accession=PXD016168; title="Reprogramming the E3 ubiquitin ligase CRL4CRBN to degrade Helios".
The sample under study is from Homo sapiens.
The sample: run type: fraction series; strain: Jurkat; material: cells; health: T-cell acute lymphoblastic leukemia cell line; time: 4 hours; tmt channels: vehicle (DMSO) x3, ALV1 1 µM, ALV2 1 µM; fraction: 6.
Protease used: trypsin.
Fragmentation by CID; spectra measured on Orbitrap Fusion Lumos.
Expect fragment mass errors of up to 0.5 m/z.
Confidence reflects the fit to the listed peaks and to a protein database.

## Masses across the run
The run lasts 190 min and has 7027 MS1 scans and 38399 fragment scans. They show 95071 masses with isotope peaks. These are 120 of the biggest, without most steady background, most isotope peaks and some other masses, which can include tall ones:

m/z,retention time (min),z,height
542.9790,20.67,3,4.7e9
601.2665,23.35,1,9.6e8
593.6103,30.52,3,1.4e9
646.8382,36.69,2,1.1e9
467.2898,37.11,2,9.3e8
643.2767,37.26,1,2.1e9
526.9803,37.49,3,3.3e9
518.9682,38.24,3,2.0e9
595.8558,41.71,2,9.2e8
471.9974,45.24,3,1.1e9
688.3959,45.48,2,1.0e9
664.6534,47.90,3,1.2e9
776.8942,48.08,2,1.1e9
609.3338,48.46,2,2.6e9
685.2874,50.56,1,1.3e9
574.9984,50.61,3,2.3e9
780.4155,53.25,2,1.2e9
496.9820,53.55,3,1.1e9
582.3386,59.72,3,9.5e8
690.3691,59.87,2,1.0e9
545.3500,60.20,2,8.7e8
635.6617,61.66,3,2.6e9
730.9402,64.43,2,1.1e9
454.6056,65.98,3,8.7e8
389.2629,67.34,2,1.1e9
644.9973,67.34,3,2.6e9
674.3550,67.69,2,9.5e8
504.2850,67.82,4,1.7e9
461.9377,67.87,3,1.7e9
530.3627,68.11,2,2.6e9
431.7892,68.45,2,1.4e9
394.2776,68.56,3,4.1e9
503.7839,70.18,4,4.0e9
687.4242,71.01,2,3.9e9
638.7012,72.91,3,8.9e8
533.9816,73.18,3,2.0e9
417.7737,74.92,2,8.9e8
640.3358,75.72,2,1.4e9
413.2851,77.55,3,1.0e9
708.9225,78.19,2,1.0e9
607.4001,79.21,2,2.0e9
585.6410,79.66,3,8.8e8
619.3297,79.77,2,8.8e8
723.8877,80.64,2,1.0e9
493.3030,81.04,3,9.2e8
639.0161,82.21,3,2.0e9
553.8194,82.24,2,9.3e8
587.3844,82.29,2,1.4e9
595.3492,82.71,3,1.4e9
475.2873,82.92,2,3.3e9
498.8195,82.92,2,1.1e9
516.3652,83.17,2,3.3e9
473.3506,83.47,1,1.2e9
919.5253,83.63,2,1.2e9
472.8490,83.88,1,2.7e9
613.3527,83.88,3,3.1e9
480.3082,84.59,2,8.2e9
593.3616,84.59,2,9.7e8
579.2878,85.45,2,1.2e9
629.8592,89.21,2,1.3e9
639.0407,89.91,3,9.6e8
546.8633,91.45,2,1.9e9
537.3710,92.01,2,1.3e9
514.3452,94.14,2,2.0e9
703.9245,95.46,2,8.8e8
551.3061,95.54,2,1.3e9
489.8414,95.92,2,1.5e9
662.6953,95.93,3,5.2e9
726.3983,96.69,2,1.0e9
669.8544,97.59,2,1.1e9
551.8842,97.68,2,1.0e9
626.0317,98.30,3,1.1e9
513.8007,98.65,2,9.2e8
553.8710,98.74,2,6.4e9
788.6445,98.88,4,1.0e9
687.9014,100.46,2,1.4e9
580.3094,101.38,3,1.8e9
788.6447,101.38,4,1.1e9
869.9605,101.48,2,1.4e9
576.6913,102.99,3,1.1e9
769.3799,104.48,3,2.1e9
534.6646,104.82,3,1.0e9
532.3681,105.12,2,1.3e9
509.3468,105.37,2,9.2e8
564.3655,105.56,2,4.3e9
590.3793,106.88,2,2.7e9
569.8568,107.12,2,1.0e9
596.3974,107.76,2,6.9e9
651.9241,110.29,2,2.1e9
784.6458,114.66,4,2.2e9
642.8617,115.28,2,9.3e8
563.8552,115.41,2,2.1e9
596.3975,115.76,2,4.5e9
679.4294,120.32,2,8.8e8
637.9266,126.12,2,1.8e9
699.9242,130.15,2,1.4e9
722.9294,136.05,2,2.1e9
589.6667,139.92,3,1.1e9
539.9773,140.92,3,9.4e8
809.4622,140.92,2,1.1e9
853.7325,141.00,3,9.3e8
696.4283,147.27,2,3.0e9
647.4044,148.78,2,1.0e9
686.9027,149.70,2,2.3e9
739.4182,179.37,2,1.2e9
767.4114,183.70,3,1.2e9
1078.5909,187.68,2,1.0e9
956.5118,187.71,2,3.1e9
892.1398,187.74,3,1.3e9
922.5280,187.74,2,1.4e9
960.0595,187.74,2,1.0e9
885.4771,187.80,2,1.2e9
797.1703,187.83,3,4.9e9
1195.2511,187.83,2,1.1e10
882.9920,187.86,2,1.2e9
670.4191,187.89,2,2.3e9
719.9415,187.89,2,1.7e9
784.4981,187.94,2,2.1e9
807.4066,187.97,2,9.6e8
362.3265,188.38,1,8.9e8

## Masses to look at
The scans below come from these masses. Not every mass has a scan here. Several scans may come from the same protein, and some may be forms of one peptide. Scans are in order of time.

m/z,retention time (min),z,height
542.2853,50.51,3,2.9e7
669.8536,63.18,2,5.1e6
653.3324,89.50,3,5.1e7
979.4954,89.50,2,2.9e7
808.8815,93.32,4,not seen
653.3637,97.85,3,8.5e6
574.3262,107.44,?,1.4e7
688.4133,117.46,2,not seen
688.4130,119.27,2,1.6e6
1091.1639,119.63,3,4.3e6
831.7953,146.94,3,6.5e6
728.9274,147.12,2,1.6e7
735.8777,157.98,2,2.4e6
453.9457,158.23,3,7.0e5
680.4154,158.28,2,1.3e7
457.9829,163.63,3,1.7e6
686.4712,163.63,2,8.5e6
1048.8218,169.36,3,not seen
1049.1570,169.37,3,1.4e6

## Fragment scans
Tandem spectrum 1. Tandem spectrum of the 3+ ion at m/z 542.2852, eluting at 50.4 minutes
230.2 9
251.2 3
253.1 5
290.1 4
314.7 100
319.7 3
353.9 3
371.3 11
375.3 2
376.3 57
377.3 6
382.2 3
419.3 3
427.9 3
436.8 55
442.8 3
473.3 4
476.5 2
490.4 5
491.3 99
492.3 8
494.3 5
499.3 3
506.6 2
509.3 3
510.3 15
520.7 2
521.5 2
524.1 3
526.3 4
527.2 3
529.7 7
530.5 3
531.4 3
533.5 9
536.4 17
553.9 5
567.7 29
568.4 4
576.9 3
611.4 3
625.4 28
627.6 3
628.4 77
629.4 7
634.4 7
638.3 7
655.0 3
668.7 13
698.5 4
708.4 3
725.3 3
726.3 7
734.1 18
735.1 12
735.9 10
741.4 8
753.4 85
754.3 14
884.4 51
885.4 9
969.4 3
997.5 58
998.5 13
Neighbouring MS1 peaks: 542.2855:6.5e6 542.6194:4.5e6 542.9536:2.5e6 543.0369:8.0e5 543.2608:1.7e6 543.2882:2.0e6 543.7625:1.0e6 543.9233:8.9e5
Putative IDs:
1. [+229.1629]-SSYADMLHDK[+229.1629] (99%)
From: Protein arginine N-methyltransferase 7 (PRMT7, Q9NVM4)
Labelled peaks:
314.7 y3^2
371.3 y4^2
376.3 y1
436.8 y5^2
442.8 b6^2
473.3 y2-18
491.3 y2
492.3 y2+i
494.3 y6^2
499.3 b7^2
536.4 p-18^3
567.7 b8^2
625.4 b9^2
628.4 y3
629.4 y3+i
638.3 b4
741.4 y4
753.4 b5
754.3 b5+i
884.4 b6
885.4 b6+i
997.5 b7
998.5 b7+i

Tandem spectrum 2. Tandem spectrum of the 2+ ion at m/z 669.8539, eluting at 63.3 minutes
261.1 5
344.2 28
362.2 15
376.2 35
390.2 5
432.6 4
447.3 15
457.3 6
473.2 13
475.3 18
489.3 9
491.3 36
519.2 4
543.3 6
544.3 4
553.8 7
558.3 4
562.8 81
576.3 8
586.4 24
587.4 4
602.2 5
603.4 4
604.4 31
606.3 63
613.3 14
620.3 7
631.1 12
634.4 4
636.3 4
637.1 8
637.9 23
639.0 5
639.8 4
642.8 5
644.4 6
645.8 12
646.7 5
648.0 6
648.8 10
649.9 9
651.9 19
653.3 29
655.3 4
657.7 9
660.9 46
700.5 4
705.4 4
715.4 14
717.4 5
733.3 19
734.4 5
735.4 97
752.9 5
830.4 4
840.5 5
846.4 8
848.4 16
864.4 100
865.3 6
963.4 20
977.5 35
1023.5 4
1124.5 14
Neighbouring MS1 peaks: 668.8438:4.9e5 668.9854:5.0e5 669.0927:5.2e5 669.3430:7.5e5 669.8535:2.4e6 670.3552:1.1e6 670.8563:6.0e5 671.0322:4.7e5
Putative IDs:
1. LTFLEEDDK[+229.1629] (99%)
From: Dipeptidyl peptidase 3 (DPP3, Q9NY33)
Labelled peaks:
344.2 b3-18
362.2 b3
376.2 y1
447.3 a4
457.3 b4-18
473.2 y2-18
475.3 b4
489.3 y6^2
491.3 y2
562.8 y7^2
576.3 a5
604.4 b5
606.3 y3
613.3 y8^2
660.9 p-18^2
705.4 a6
715.4 b6-18
717.4 y4-18
733.3 b6
734.4 b6+i
735.4 y4
830.4 b7-18
846.4 y5-18
848.4 b7
864.4 y5
865.3 y5+i
963.4 b8
977.5 y6
1124.5 y7

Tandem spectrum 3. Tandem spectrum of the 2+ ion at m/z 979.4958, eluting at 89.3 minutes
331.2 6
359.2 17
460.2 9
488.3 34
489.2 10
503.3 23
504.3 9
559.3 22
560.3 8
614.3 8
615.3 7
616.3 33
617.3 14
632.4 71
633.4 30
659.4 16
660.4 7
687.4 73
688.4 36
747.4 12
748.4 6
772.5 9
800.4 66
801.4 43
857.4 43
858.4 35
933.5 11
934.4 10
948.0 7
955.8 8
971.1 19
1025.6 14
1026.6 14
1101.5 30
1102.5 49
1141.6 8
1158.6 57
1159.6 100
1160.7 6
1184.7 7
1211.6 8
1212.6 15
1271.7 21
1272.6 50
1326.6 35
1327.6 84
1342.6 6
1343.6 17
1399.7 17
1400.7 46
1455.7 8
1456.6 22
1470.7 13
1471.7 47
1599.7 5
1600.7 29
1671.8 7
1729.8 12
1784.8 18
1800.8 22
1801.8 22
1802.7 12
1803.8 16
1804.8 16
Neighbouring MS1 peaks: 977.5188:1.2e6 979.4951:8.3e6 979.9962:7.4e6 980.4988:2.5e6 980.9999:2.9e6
Putative IDs:
1. [+229.1629]-EEAGALGPAWDESQLR (99%)
From: Hypoxia-inducible factor 1-alpha inhibitor (HIF1AN, Q9NWT6)
Labelled peaks:
331.2 a1
359.2 b1
460.2 a2
488.3 b2
489.2 b2+i
503.3 y4
504.3 y4+i
559.3 b3
560.3 b3+i
614.3 y5-18
616.3 b4
617.3 b4+i
632.4 y5
633.4 y5+i
659.4 a5
687.4 b5
688.4 b5+i
747.4 y6
748.4 y6+i
772.5 a6
800.4 b6
801.4 b6+i
857.4 b7
933.5 y7
1025.6 b9
1101.5 y9
1141.6 y10-17
1158.6 y10
1211.6 b10
1271.7 y11
1326.6 b11
1342.6 y12
1399.7 y13
1455.7 b12
1470.7 y14
1599.7 y15

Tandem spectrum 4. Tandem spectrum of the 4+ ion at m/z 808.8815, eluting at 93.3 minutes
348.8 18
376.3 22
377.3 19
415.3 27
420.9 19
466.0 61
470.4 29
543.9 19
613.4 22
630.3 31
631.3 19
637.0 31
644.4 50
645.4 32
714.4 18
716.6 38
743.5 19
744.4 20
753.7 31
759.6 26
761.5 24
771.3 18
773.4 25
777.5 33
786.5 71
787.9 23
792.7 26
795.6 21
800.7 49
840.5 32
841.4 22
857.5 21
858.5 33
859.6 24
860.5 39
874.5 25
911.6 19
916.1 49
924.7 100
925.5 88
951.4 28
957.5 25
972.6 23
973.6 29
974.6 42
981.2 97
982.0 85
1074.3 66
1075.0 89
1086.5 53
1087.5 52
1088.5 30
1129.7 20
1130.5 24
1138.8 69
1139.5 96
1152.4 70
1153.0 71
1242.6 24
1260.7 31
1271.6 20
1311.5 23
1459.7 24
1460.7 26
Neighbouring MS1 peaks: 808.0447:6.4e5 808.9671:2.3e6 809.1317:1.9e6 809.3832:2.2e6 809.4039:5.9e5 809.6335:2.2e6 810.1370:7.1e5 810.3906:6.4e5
Putative IDs:
1. [+229.1629]-ANPTTGSVEWLEEDE[+14.0157]HYDYHQEIAR (20%)
2. [+229.1629]-ANPTTGSVEWLEED[+14.0157]EHYDYHQEIAR (20%)
3. [+229.1629]-ANPTTGSVEWLEE[+14.0157]DEHYDYHQEIAR (20%)
4. [+229.1629]-ANPTTGSVEWLEEDEHYDYHQEIAR[+14.0157] (10%)
From: Protein arginine N-methyltransferase 7 (PRMT7, Q9NVM4), if the peptide is right
Labelled peaks (first sequence):
415.3 b2
543.9 b9^2
613.4 b4
714.4 b5
716.6 y16^3
743.5 a6
759.6 y17^3
771.3 b6
792.7 y18^3
795.6 y12^2
840.5 y20^3 or b7-18
858.5 b7
859.6 b7+i
924.7 y14^2
951.4 b15^2
957.5 b8
981.2 y15^2
1074.3 y16^2
1086.5 b9
1129.7 y17-18^2
1138.8 y17^2

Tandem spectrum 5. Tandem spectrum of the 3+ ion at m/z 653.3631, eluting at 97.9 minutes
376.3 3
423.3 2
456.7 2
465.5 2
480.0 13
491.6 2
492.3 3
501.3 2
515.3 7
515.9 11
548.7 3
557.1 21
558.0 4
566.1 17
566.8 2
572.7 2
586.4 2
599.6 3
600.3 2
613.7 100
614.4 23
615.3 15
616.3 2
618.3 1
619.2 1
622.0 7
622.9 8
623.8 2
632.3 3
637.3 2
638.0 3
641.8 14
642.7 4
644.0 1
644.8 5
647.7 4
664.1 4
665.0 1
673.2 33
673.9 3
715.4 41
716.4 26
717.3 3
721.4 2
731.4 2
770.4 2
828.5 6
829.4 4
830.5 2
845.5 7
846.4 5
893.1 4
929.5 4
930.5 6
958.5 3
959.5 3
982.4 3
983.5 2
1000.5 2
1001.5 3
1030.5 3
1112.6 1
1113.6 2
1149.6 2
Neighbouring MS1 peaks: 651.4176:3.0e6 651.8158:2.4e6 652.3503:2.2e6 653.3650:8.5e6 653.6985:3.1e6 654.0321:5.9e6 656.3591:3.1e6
Putative IDs:
1. [+229.1629]-SLQTADIATITPDQVR (90%)
From: Fidgetin-like protein 1 (FIGNL1, Q6PIW4)
Labelled peaks:
465.5 y8^2
480.0 b7^2
515.3 b8^2
557.1 b9-18^2 or y10^2
566.1 b9^2
613.7 b10-18^2
614.4 y5
641.8 y12-17^2 or y12-18^2
673.2 b11^2
715.4 y6
721.4 b12^2
845.5 b6
846.4 b6+i
929.5 y8
930.5 a7
958.5 b7
1000.5 y9

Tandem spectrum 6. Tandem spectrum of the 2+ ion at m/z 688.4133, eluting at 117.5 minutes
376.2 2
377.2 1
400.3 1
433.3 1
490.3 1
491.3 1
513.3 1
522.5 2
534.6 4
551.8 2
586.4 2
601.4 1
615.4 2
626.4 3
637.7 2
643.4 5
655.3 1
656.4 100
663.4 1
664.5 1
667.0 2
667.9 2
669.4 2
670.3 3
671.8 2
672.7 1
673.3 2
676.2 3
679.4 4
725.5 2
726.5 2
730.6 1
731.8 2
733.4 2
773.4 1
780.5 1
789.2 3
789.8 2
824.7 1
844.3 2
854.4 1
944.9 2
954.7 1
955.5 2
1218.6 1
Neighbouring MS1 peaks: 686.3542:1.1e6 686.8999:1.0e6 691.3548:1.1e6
Putative IDs:
1. [+229.1629]-GLWM[+15.9949]PLGK[+229.1629] (90%)
From: Retinitis pigmentosa 9 protein (RP9, Q8TA86)
Labelled peaks:
376.2 y1
586.4 b3
626.4 y4-17
643.4 y4
679.4 p-18^2

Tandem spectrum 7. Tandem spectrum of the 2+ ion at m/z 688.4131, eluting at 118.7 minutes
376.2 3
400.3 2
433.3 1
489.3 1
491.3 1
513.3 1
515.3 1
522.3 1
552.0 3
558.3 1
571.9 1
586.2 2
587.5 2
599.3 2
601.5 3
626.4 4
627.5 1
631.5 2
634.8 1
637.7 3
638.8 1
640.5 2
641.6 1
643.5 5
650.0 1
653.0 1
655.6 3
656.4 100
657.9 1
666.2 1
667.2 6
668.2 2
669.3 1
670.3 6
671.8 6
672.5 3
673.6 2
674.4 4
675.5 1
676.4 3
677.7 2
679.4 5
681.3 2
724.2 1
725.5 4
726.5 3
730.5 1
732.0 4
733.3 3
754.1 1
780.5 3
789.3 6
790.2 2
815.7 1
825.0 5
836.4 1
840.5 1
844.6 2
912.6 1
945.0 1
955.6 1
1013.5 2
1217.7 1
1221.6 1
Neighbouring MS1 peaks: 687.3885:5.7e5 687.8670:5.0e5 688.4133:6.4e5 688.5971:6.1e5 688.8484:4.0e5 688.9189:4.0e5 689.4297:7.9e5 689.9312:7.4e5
Same precursor as scan 6. Shared peaks include that scan's b3, y1 and y4.
Putative IDs:
1. [+229.1629]-GLWM[+15.9949]PLGK[+229.1629] (80%)
From: Retinitis pigmentosa 9 protein (RP9, Q8TA86), if the peptide is right
Labelled peaks:
376.2 y1
586.2 b3
626.4 y4-17
627.5 y4-17+i
643.5 y4
679.4 p-18^2
733.3 b4

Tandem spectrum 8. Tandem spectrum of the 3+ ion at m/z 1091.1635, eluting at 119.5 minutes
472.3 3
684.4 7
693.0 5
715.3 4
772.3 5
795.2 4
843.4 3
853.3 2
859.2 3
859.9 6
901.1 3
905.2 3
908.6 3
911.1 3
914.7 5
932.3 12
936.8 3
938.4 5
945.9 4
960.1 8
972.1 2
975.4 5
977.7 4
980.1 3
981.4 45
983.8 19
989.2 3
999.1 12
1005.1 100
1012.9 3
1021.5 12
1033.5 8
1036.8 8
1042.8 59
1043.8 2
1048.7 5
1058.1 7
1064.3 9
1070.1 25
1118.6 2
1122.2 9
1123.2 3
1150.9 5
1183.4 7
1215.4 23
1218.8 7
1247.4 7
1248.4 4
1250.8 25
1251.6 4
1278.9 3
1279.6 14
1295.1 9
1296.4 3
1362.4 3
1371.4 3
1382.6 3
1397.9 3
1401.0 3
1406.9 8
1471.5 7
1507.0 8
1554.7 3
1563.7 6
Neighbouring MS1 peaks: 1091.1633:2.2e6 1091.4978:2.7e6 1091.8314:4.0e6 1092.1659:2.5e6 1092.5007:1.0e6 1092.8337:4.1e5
Putative IDs:
1. [+229.1629]-IEPDMM[+15.9949]GVEHGFETASHEGEAGPSAEALQ (55%)
2. [+229.1629]-IEPDM[+15.9949]MGVEHGFETASHEGEAGPSAEALQ (40%)
From: Nucleus accumbens-associated protein 1 (NACC1, Q96RE7)
Labelled peaks (first sequence):
472.3 b2
684.4 b4
715.3 y7
772.3 y8
843.4 y9
981.4 b26^3
1005.1 b27^3
1012.9 y20^2
1042.8 b28^3
1122.2 b18^2
1215.4 b20^2
1247.4 b9
1248.4 b9+i
1250.8 b21^2
1278.9 b22^2
1382.6 y14
1554.7 y16

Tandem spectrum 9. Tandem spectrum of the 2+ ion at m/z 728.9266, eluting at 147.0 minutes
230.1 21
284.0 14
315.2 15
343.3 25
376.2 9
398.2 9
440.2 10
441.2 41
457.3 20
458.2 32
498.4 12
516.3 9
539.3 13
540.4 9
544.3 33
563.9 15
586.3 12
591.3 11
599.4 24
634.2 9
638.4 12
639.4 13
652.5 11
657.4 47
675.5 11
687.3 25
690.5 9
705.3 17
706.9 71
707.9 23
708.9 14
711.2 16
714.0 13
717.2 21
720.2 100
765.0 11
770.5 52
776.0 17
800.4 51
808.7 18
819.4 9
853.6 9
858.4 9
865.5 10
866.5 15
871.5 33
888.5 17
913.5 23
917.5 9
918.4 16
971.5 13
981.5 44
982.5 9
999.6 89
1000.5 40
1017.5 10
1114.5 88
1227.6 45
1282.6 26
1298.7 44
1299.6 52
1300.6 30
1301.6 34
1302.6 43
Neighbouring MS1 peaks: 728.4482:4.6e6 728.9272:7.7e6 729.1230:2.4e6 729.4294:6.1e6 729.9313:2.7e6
Putative IDs:
1. [+229.1629]-LNSILTQPWR (99%)
From: Protein virilizer homolog (VIRMA, Q69YN4)
Labelled peaks:
315.2 a1
343.3 b1
440.2 b2-17 or y3-18
441.2 y3-17
457.3 b2
458.2 y3
516.3 a3
544.3 b3
586.3 y4
639.4 b4-18
657.4 b4
687.3 y5
720.2 p-18^2
770.5 b5
800.4 y6
871.5 b6
913.5 y7
981.5 b7-18
982.5 b7-18+i
999.6 b7
1000.5 y8
1114.5 y9
1282.6 b9

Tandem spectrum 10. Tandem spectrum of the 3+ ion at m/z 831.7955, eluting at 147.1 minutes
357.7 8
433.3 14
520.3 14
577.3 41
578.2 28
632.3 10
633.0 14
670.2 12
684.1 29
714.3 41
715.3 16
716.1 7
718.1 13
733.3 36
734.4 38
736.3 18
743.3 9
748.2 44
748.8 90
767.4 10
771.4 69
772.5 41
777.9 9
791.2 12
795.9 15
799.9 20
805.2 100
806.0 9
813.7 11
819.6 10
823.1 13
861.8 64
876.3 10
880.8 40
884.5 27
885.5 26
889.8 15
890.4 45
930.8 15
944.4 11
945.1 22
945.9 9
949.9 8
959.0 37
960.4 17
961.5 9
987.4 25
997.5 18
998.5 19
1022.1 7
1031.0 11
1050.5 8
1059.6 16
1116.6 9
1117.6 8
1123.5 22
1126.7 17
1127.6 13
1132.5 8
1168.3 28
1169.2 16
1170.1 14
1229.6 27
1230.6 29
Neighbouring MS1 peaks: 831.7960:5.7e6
Putative IDs:
1. [+229.1629]-GPSFDVQVGLHELLGHGSGK[+229.1629] isolated at M+1 (90%)
2. [+229.1629]-GPSFDVQ[+0.9840]VGLHELLGHGSGK[+229.1629] (10%)
From: Dipeptidyl peptidase 3 (DPP3, Q9NY33)
Labelled peaks (first sequence):
357.7 y5^2
433.3 y2
520.3 y3
577.3 y4
632.3 y10^2
684.1 b11^2
714.3 y5
733.3 b5
736.3 y19^3
748.8 b12^2
767.4 y13^2
771.4 y6
772.5 y6+i
795.9 b13-18^2
805.2 b13^2
861.8 b14^2
880.8 y15^2
884.5 y7
890.4 b15^2
960.4 b7
961.5 b7+i
987.4 b17^2
997.5 y8
1031.0 b18^2
1116.6 b9
1117.6 b9+i
1126.7 y9
1127.6 y9+i
1229.6 b10

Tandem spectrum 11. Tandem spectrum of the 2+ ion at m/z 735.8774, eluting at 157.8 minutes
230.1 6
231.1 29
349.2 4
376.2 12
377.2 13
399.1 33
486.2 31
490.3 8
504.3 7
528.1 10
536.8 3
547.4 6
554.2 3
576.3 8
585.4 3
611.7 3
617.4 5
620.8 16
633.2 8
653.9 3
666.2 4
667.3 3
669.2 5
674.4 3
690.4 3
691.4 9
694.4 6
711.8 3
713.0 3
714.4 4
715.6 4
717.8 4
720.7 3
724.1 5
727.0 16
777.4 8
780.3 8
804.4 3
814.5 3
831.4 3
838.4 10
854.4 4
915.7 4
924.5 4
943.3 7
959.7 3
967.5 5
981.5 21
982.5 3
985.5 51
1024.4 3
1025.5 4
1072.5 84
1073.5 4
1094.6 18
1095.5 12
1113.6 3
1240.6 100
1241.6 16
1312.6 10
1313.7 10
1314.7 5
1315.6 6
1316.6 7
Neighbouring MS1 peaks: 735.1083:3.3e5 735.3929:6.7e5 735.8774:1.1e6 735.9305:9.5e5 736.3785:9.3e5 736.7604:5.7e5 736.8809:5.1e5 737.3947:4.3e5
Putative IDs:
1. [+229.1629]-QAVYFFSPAPD (99%)
From: Protein arginine N-methyltransferase 7 (PRMT7, Q9NVM4)
Labelled peaks:
231.1 y2
399.1 y4
486.2 y5
633.2 y6
674.4 b4-17
691.4 b4
727.0 p-18^2
780.3 y7
838.4 b5
943.3 y8
967.5 b6-18
985.5 b6
1024.4 y9-18
1072.5 b7
1073.5 b7+i
1113.6 y10
1240.6 b9
1241.6 b9+i

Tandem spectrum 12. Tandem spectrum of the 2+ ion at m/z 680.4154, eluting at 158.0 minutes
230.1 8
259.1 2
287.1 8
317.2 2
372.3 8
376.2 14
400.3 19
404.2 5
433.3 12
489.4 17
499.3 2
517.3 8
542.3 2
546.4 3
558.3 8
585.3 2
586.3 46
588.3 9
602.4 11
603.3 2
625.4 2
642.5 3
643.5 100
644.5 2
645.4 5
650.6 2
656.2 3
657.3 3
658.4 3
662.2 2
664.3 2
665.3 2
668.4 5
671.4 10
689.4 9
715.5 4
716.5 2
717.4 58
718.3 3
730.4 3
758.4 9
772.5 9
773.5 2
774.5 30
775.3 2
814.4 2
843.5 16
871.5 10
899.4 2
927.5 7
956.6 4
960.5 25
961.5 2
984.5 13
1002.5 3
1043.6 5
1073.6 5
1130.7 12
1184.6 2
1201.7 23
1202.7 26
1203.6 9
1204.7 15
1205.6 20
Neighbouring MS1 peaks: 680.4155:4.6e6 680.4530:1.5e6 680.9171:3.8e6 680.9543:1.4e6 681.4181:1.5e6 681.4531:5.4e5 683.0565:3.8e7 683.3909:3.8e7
Against scan 6, the neutral mass is about 16.00 Da lighter. Recurring here: that scan's b3, y1 and y4.
Putative IDs:
1. [+229.1629]-GLWMPLGK[+229.1629] (99%)
From: Retinitis pigmentosa 9 protein (RP9, Q8TA86)
Labelled peaks:
287.1 b1
372.3 a2
376.2 y1
400.3 b2
433.3 y2
546.4 y3
558.3 a3
586.3 b3
625.4 y4-18
643.5 y4
644.5 y4+i
671.4 p-18^2
689.4 a4
717.4 b4
718.3 b4+i
774.5 y5
775.3 y5+i
814.4 b5
927.5 b6
956.6 a7
960.5 y6
961.5 y6+i
984.5 b7
1073.6 y7

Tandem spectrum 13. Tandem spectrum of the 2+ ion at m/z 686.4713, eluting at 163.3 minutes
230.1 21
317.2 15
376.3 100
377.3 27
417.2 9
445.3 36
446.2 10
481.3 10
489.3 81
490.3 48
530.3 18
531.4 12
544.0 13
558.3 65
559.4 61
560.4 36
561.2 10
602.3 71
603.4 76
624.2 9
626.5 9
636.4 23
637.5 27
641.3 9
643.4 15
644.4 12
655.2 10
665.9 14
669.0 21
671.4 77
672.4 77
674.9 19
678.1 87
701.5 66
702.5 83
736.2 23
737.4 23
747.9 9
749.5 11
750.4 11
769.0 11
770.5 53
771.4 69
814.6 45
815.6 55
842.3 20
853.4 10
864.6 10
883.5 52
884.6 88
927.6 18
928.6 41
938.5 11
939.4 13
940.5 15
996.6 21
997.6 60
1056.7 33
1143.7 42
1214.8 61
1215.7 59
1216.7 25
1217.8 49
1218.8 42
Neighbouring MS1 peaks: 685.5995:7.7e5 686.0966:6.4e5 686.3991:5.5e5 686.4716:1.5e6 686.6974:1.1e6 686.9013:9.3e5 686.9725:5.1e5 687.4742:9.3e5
Putative IDs:
1. [+229.1629]-SQLIVLLK[+229.1629] (99%)
From: H(+)/Cl(-) exchange transporter 7 (CLCN7, P51798)
Labelled peaks:
317.2 b1
376.3 y1
377.3 y1+i
417.2 a2
445.3 b2
446.2 b2+i
489.3 y2
530.3 a3
558.3 b3
602.3 y3
643.4 a4
671.4 b4
701.5 y4
770.5 b5
814.6 y5
883.5 b6
927.6 y6
996.6 b7

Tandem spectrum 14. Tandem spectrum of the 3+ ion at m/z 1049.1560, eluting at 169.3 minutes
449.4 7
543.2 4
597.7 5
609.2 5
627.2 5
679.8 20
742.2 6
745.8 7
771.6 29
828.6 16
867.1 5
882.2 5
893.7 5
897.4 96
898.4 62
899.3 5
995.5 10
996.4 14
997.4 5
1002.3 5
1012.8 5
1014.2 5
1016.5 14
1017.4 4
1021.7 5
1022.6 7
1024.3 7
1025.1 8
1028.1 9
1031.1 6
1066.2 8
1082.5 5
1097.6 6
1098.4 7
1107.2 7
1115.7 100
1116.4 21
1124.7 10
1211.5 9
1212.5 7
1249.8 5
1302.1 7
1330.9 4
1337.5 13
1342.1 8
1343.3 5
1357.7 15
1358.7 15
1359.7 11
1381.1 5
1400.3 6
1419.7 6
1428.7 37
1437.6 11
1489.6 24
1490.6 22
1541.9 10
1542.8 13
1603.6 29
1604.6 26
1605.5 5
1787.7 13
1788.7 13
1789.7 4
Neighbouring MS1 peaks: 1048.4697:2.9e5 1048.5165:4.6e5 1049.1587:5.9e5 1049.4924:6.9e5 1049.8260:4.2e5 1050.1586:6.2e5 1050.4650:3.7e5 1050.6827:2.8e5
Putative IDs:
1. [+229.1629]-EC[+57.0215]TM[+15.9949]DLSEFMNPSPYTVPQEASLPR isolated at M+1 (60%)
2. [+229.1629]-EC[+57.0215]TM[+15.9949]DLSEFMN[+0.9840]PSPYTVPQEASLPR (35%)
From: H(+)/Cl(-) exchange transporter 7 (CLCN7, P51798)
Labelled peaks (first sequence):
449.4 y8^2
543.2 y5
679.8 y12^2 or b9^2
771.6 y14^2
828.6 y15^2
882.2 b5
897.4 y8
898.4 y8+i
995.5 b6
996.4 y9
997.4 y9+i
1024.3 b15^2
1082.5 b7
1097.6 y10
1115.7 b17-18^2
1124.7 b17^2
1211.5 b8
1212.5 b8+i
1337.5 b21^2
1357.7 y12
1437.6 b23^2
1489.6 b10
1490.6 b10+i
1541.9 y14
1603.6 b11
1604.6 b11+i
1787.7 b13
1788.7 b13+i

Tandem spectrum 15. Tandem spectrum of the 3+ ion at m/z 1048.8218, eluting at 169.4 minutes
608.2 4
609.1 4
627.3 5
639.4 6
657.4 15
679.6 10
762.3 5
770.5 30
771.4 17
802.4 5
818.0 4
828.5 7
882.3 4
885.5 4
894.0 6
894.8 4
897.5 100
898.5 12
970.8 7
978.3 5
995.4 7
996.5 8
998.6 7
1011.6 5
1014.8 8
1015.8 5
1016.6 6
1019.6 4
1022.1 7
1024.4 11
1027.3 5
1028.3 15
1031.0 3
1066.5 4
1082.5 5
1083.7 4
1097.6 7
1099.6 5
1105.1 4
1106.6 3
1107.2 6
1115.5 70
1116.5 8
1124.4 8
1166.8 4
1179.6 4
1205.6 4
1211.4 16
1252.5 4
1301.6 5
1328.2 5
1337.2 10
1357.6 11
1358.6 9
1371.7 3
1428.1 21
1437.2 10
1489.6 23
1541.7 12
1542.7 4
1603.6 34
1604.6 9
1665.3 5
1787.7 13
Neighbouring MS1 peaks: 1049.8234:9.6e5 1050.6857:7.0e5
Putative IDs:
1. [+229.1629]-EC[+57.0215]TM[+15.9949]DLSEFMNPSPYTVPQEASLPR (90%)
From: H(+)/Cl(-) exchange transporter 7 (CLCN7, P51798)
Labelled peaks:
679.6 y12^2
762.3 y14-18^2
828.5 y15^2
882.3 b5
894.0 y16^2
897.5 y8
898.5 y8+i
995.4 b6
996.5 y9
1024.4 b15^2
1082.5 b7
1097.6 y10
1115.5 b17-18^2
1124.4 b17^2
1211.4 b8
1301.6 b20^2
1328.2 b21-18^2
1337.2 b21^2
1357.6 y12
1371.7 b22-18^2
1428.1 b23-18^2
1437.2 b23^2
1489.6 b10
1541.7 y14
1542.7 y14+i
1603.6 b11
1604.6 b11+i
1787.7 b13

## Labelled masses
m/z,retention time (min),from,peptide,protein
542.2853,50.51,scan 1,[+229.1629]-SSYADMLHDK[+229.1629],PRMT7
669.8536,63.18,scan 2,LTFLEEDDK[+229.1629],DPP3
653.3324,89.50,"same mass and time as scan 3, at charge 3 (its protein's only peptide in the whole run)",[+229.1629]-EEAGALGPAWDESQLR,HIF1AN (rests on one peptide)
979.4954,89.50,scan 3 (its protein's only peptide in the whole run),[+229.1629]-EEAGALGPAWDESQLR,HIF1AN (rests on one peptide)
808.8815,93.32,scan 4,[+229.1629]-ANPTTGSVEWLEEDE[+14.0157]HYDYHQEIAR (only a guess),"PRMT7, if the peptide is right"
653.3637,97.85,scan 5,[+229.1629]-SLQTADIATITPDQVR,FIGNL1
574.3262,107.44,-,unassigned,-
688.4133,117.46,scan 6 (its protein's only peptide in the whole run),[+229.1629]-GLWM[+15.9949]PLGK[+229.1629],RP9 (rests on one peptide)
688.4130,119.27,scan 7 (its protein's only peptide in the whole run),[+229.1629]-GLWM[+15.9949]PLGK[+229.1629] (uncertain),"RP9, if the peptide is right (rests on one peptide)"
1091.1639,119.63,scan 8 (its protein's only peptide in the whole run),[+229.1629]-IEPDMM[+15.9949]GVEHGFETASHEGEAGPSAEALQ (site uncertain),NACC1 (rests on one peptide)
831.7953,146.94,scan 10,[+229.1629]-GPSFDVQVGLHELLGHGSGK[+229.1629] isolated at M+1,DPP3
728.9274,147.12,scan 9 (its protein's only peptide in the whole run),[+229.1629]-LNSILTQPWR,VIRMA (rests on one peptide)
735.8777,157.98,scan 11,[+229.1629]-QAVYFFSPAPD,PRMT7
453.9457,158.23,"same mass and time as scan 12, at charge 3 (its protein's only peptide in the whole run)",[+229.1629]-GLWMPLGK[+229.1629],RP9 (rests on one peptide)
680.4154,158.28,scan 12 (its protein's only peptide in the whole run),[+229.1629]-GLWMPLGK[+229.1629],RP9 (rests on one peptide)
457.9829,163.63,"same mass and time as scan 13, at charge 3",[+229.1629]-SQLIVLLK[+229.1629],CLCN7
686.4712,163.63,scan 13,[+229.1629]-SQLIVLLK[+229.1629],CLCN7
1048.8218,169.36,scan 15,[+229.1629]-EC[+57.0215]TM[+15.9949]DLSEFMNPSPYTVPQEASLPR,CLCN7
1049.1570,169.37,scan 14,[+229.1629]-EC[+57.0215]TM[+15.9949]DLSEFMNPSPYTVPQEASLPR isolated at M+1 (uncertain),CLCN7

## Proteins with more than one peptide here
- Scans 1 and 11: 2 peptides of Protein arginine N-methyltransferase 7 (PRMT7, Q9NVM4). These scans cover residues 33-42 and 647-657 of its 692 residues. Scan 4 may belong here too.
- Scans 2 and 10: 2 peptides of Dipeptidyl peptidase 3 (DPP3, Q9NY33). These scans cover residues 424-432 and 440-459 of its 737 residues.
- Scans 13, 14 and 15: 2 peptides of H(+)/Cl(-) exchange transporter 7 (CLCN7, P51798). These scans cover residues 682-689 and 732-756 of its 805 residues.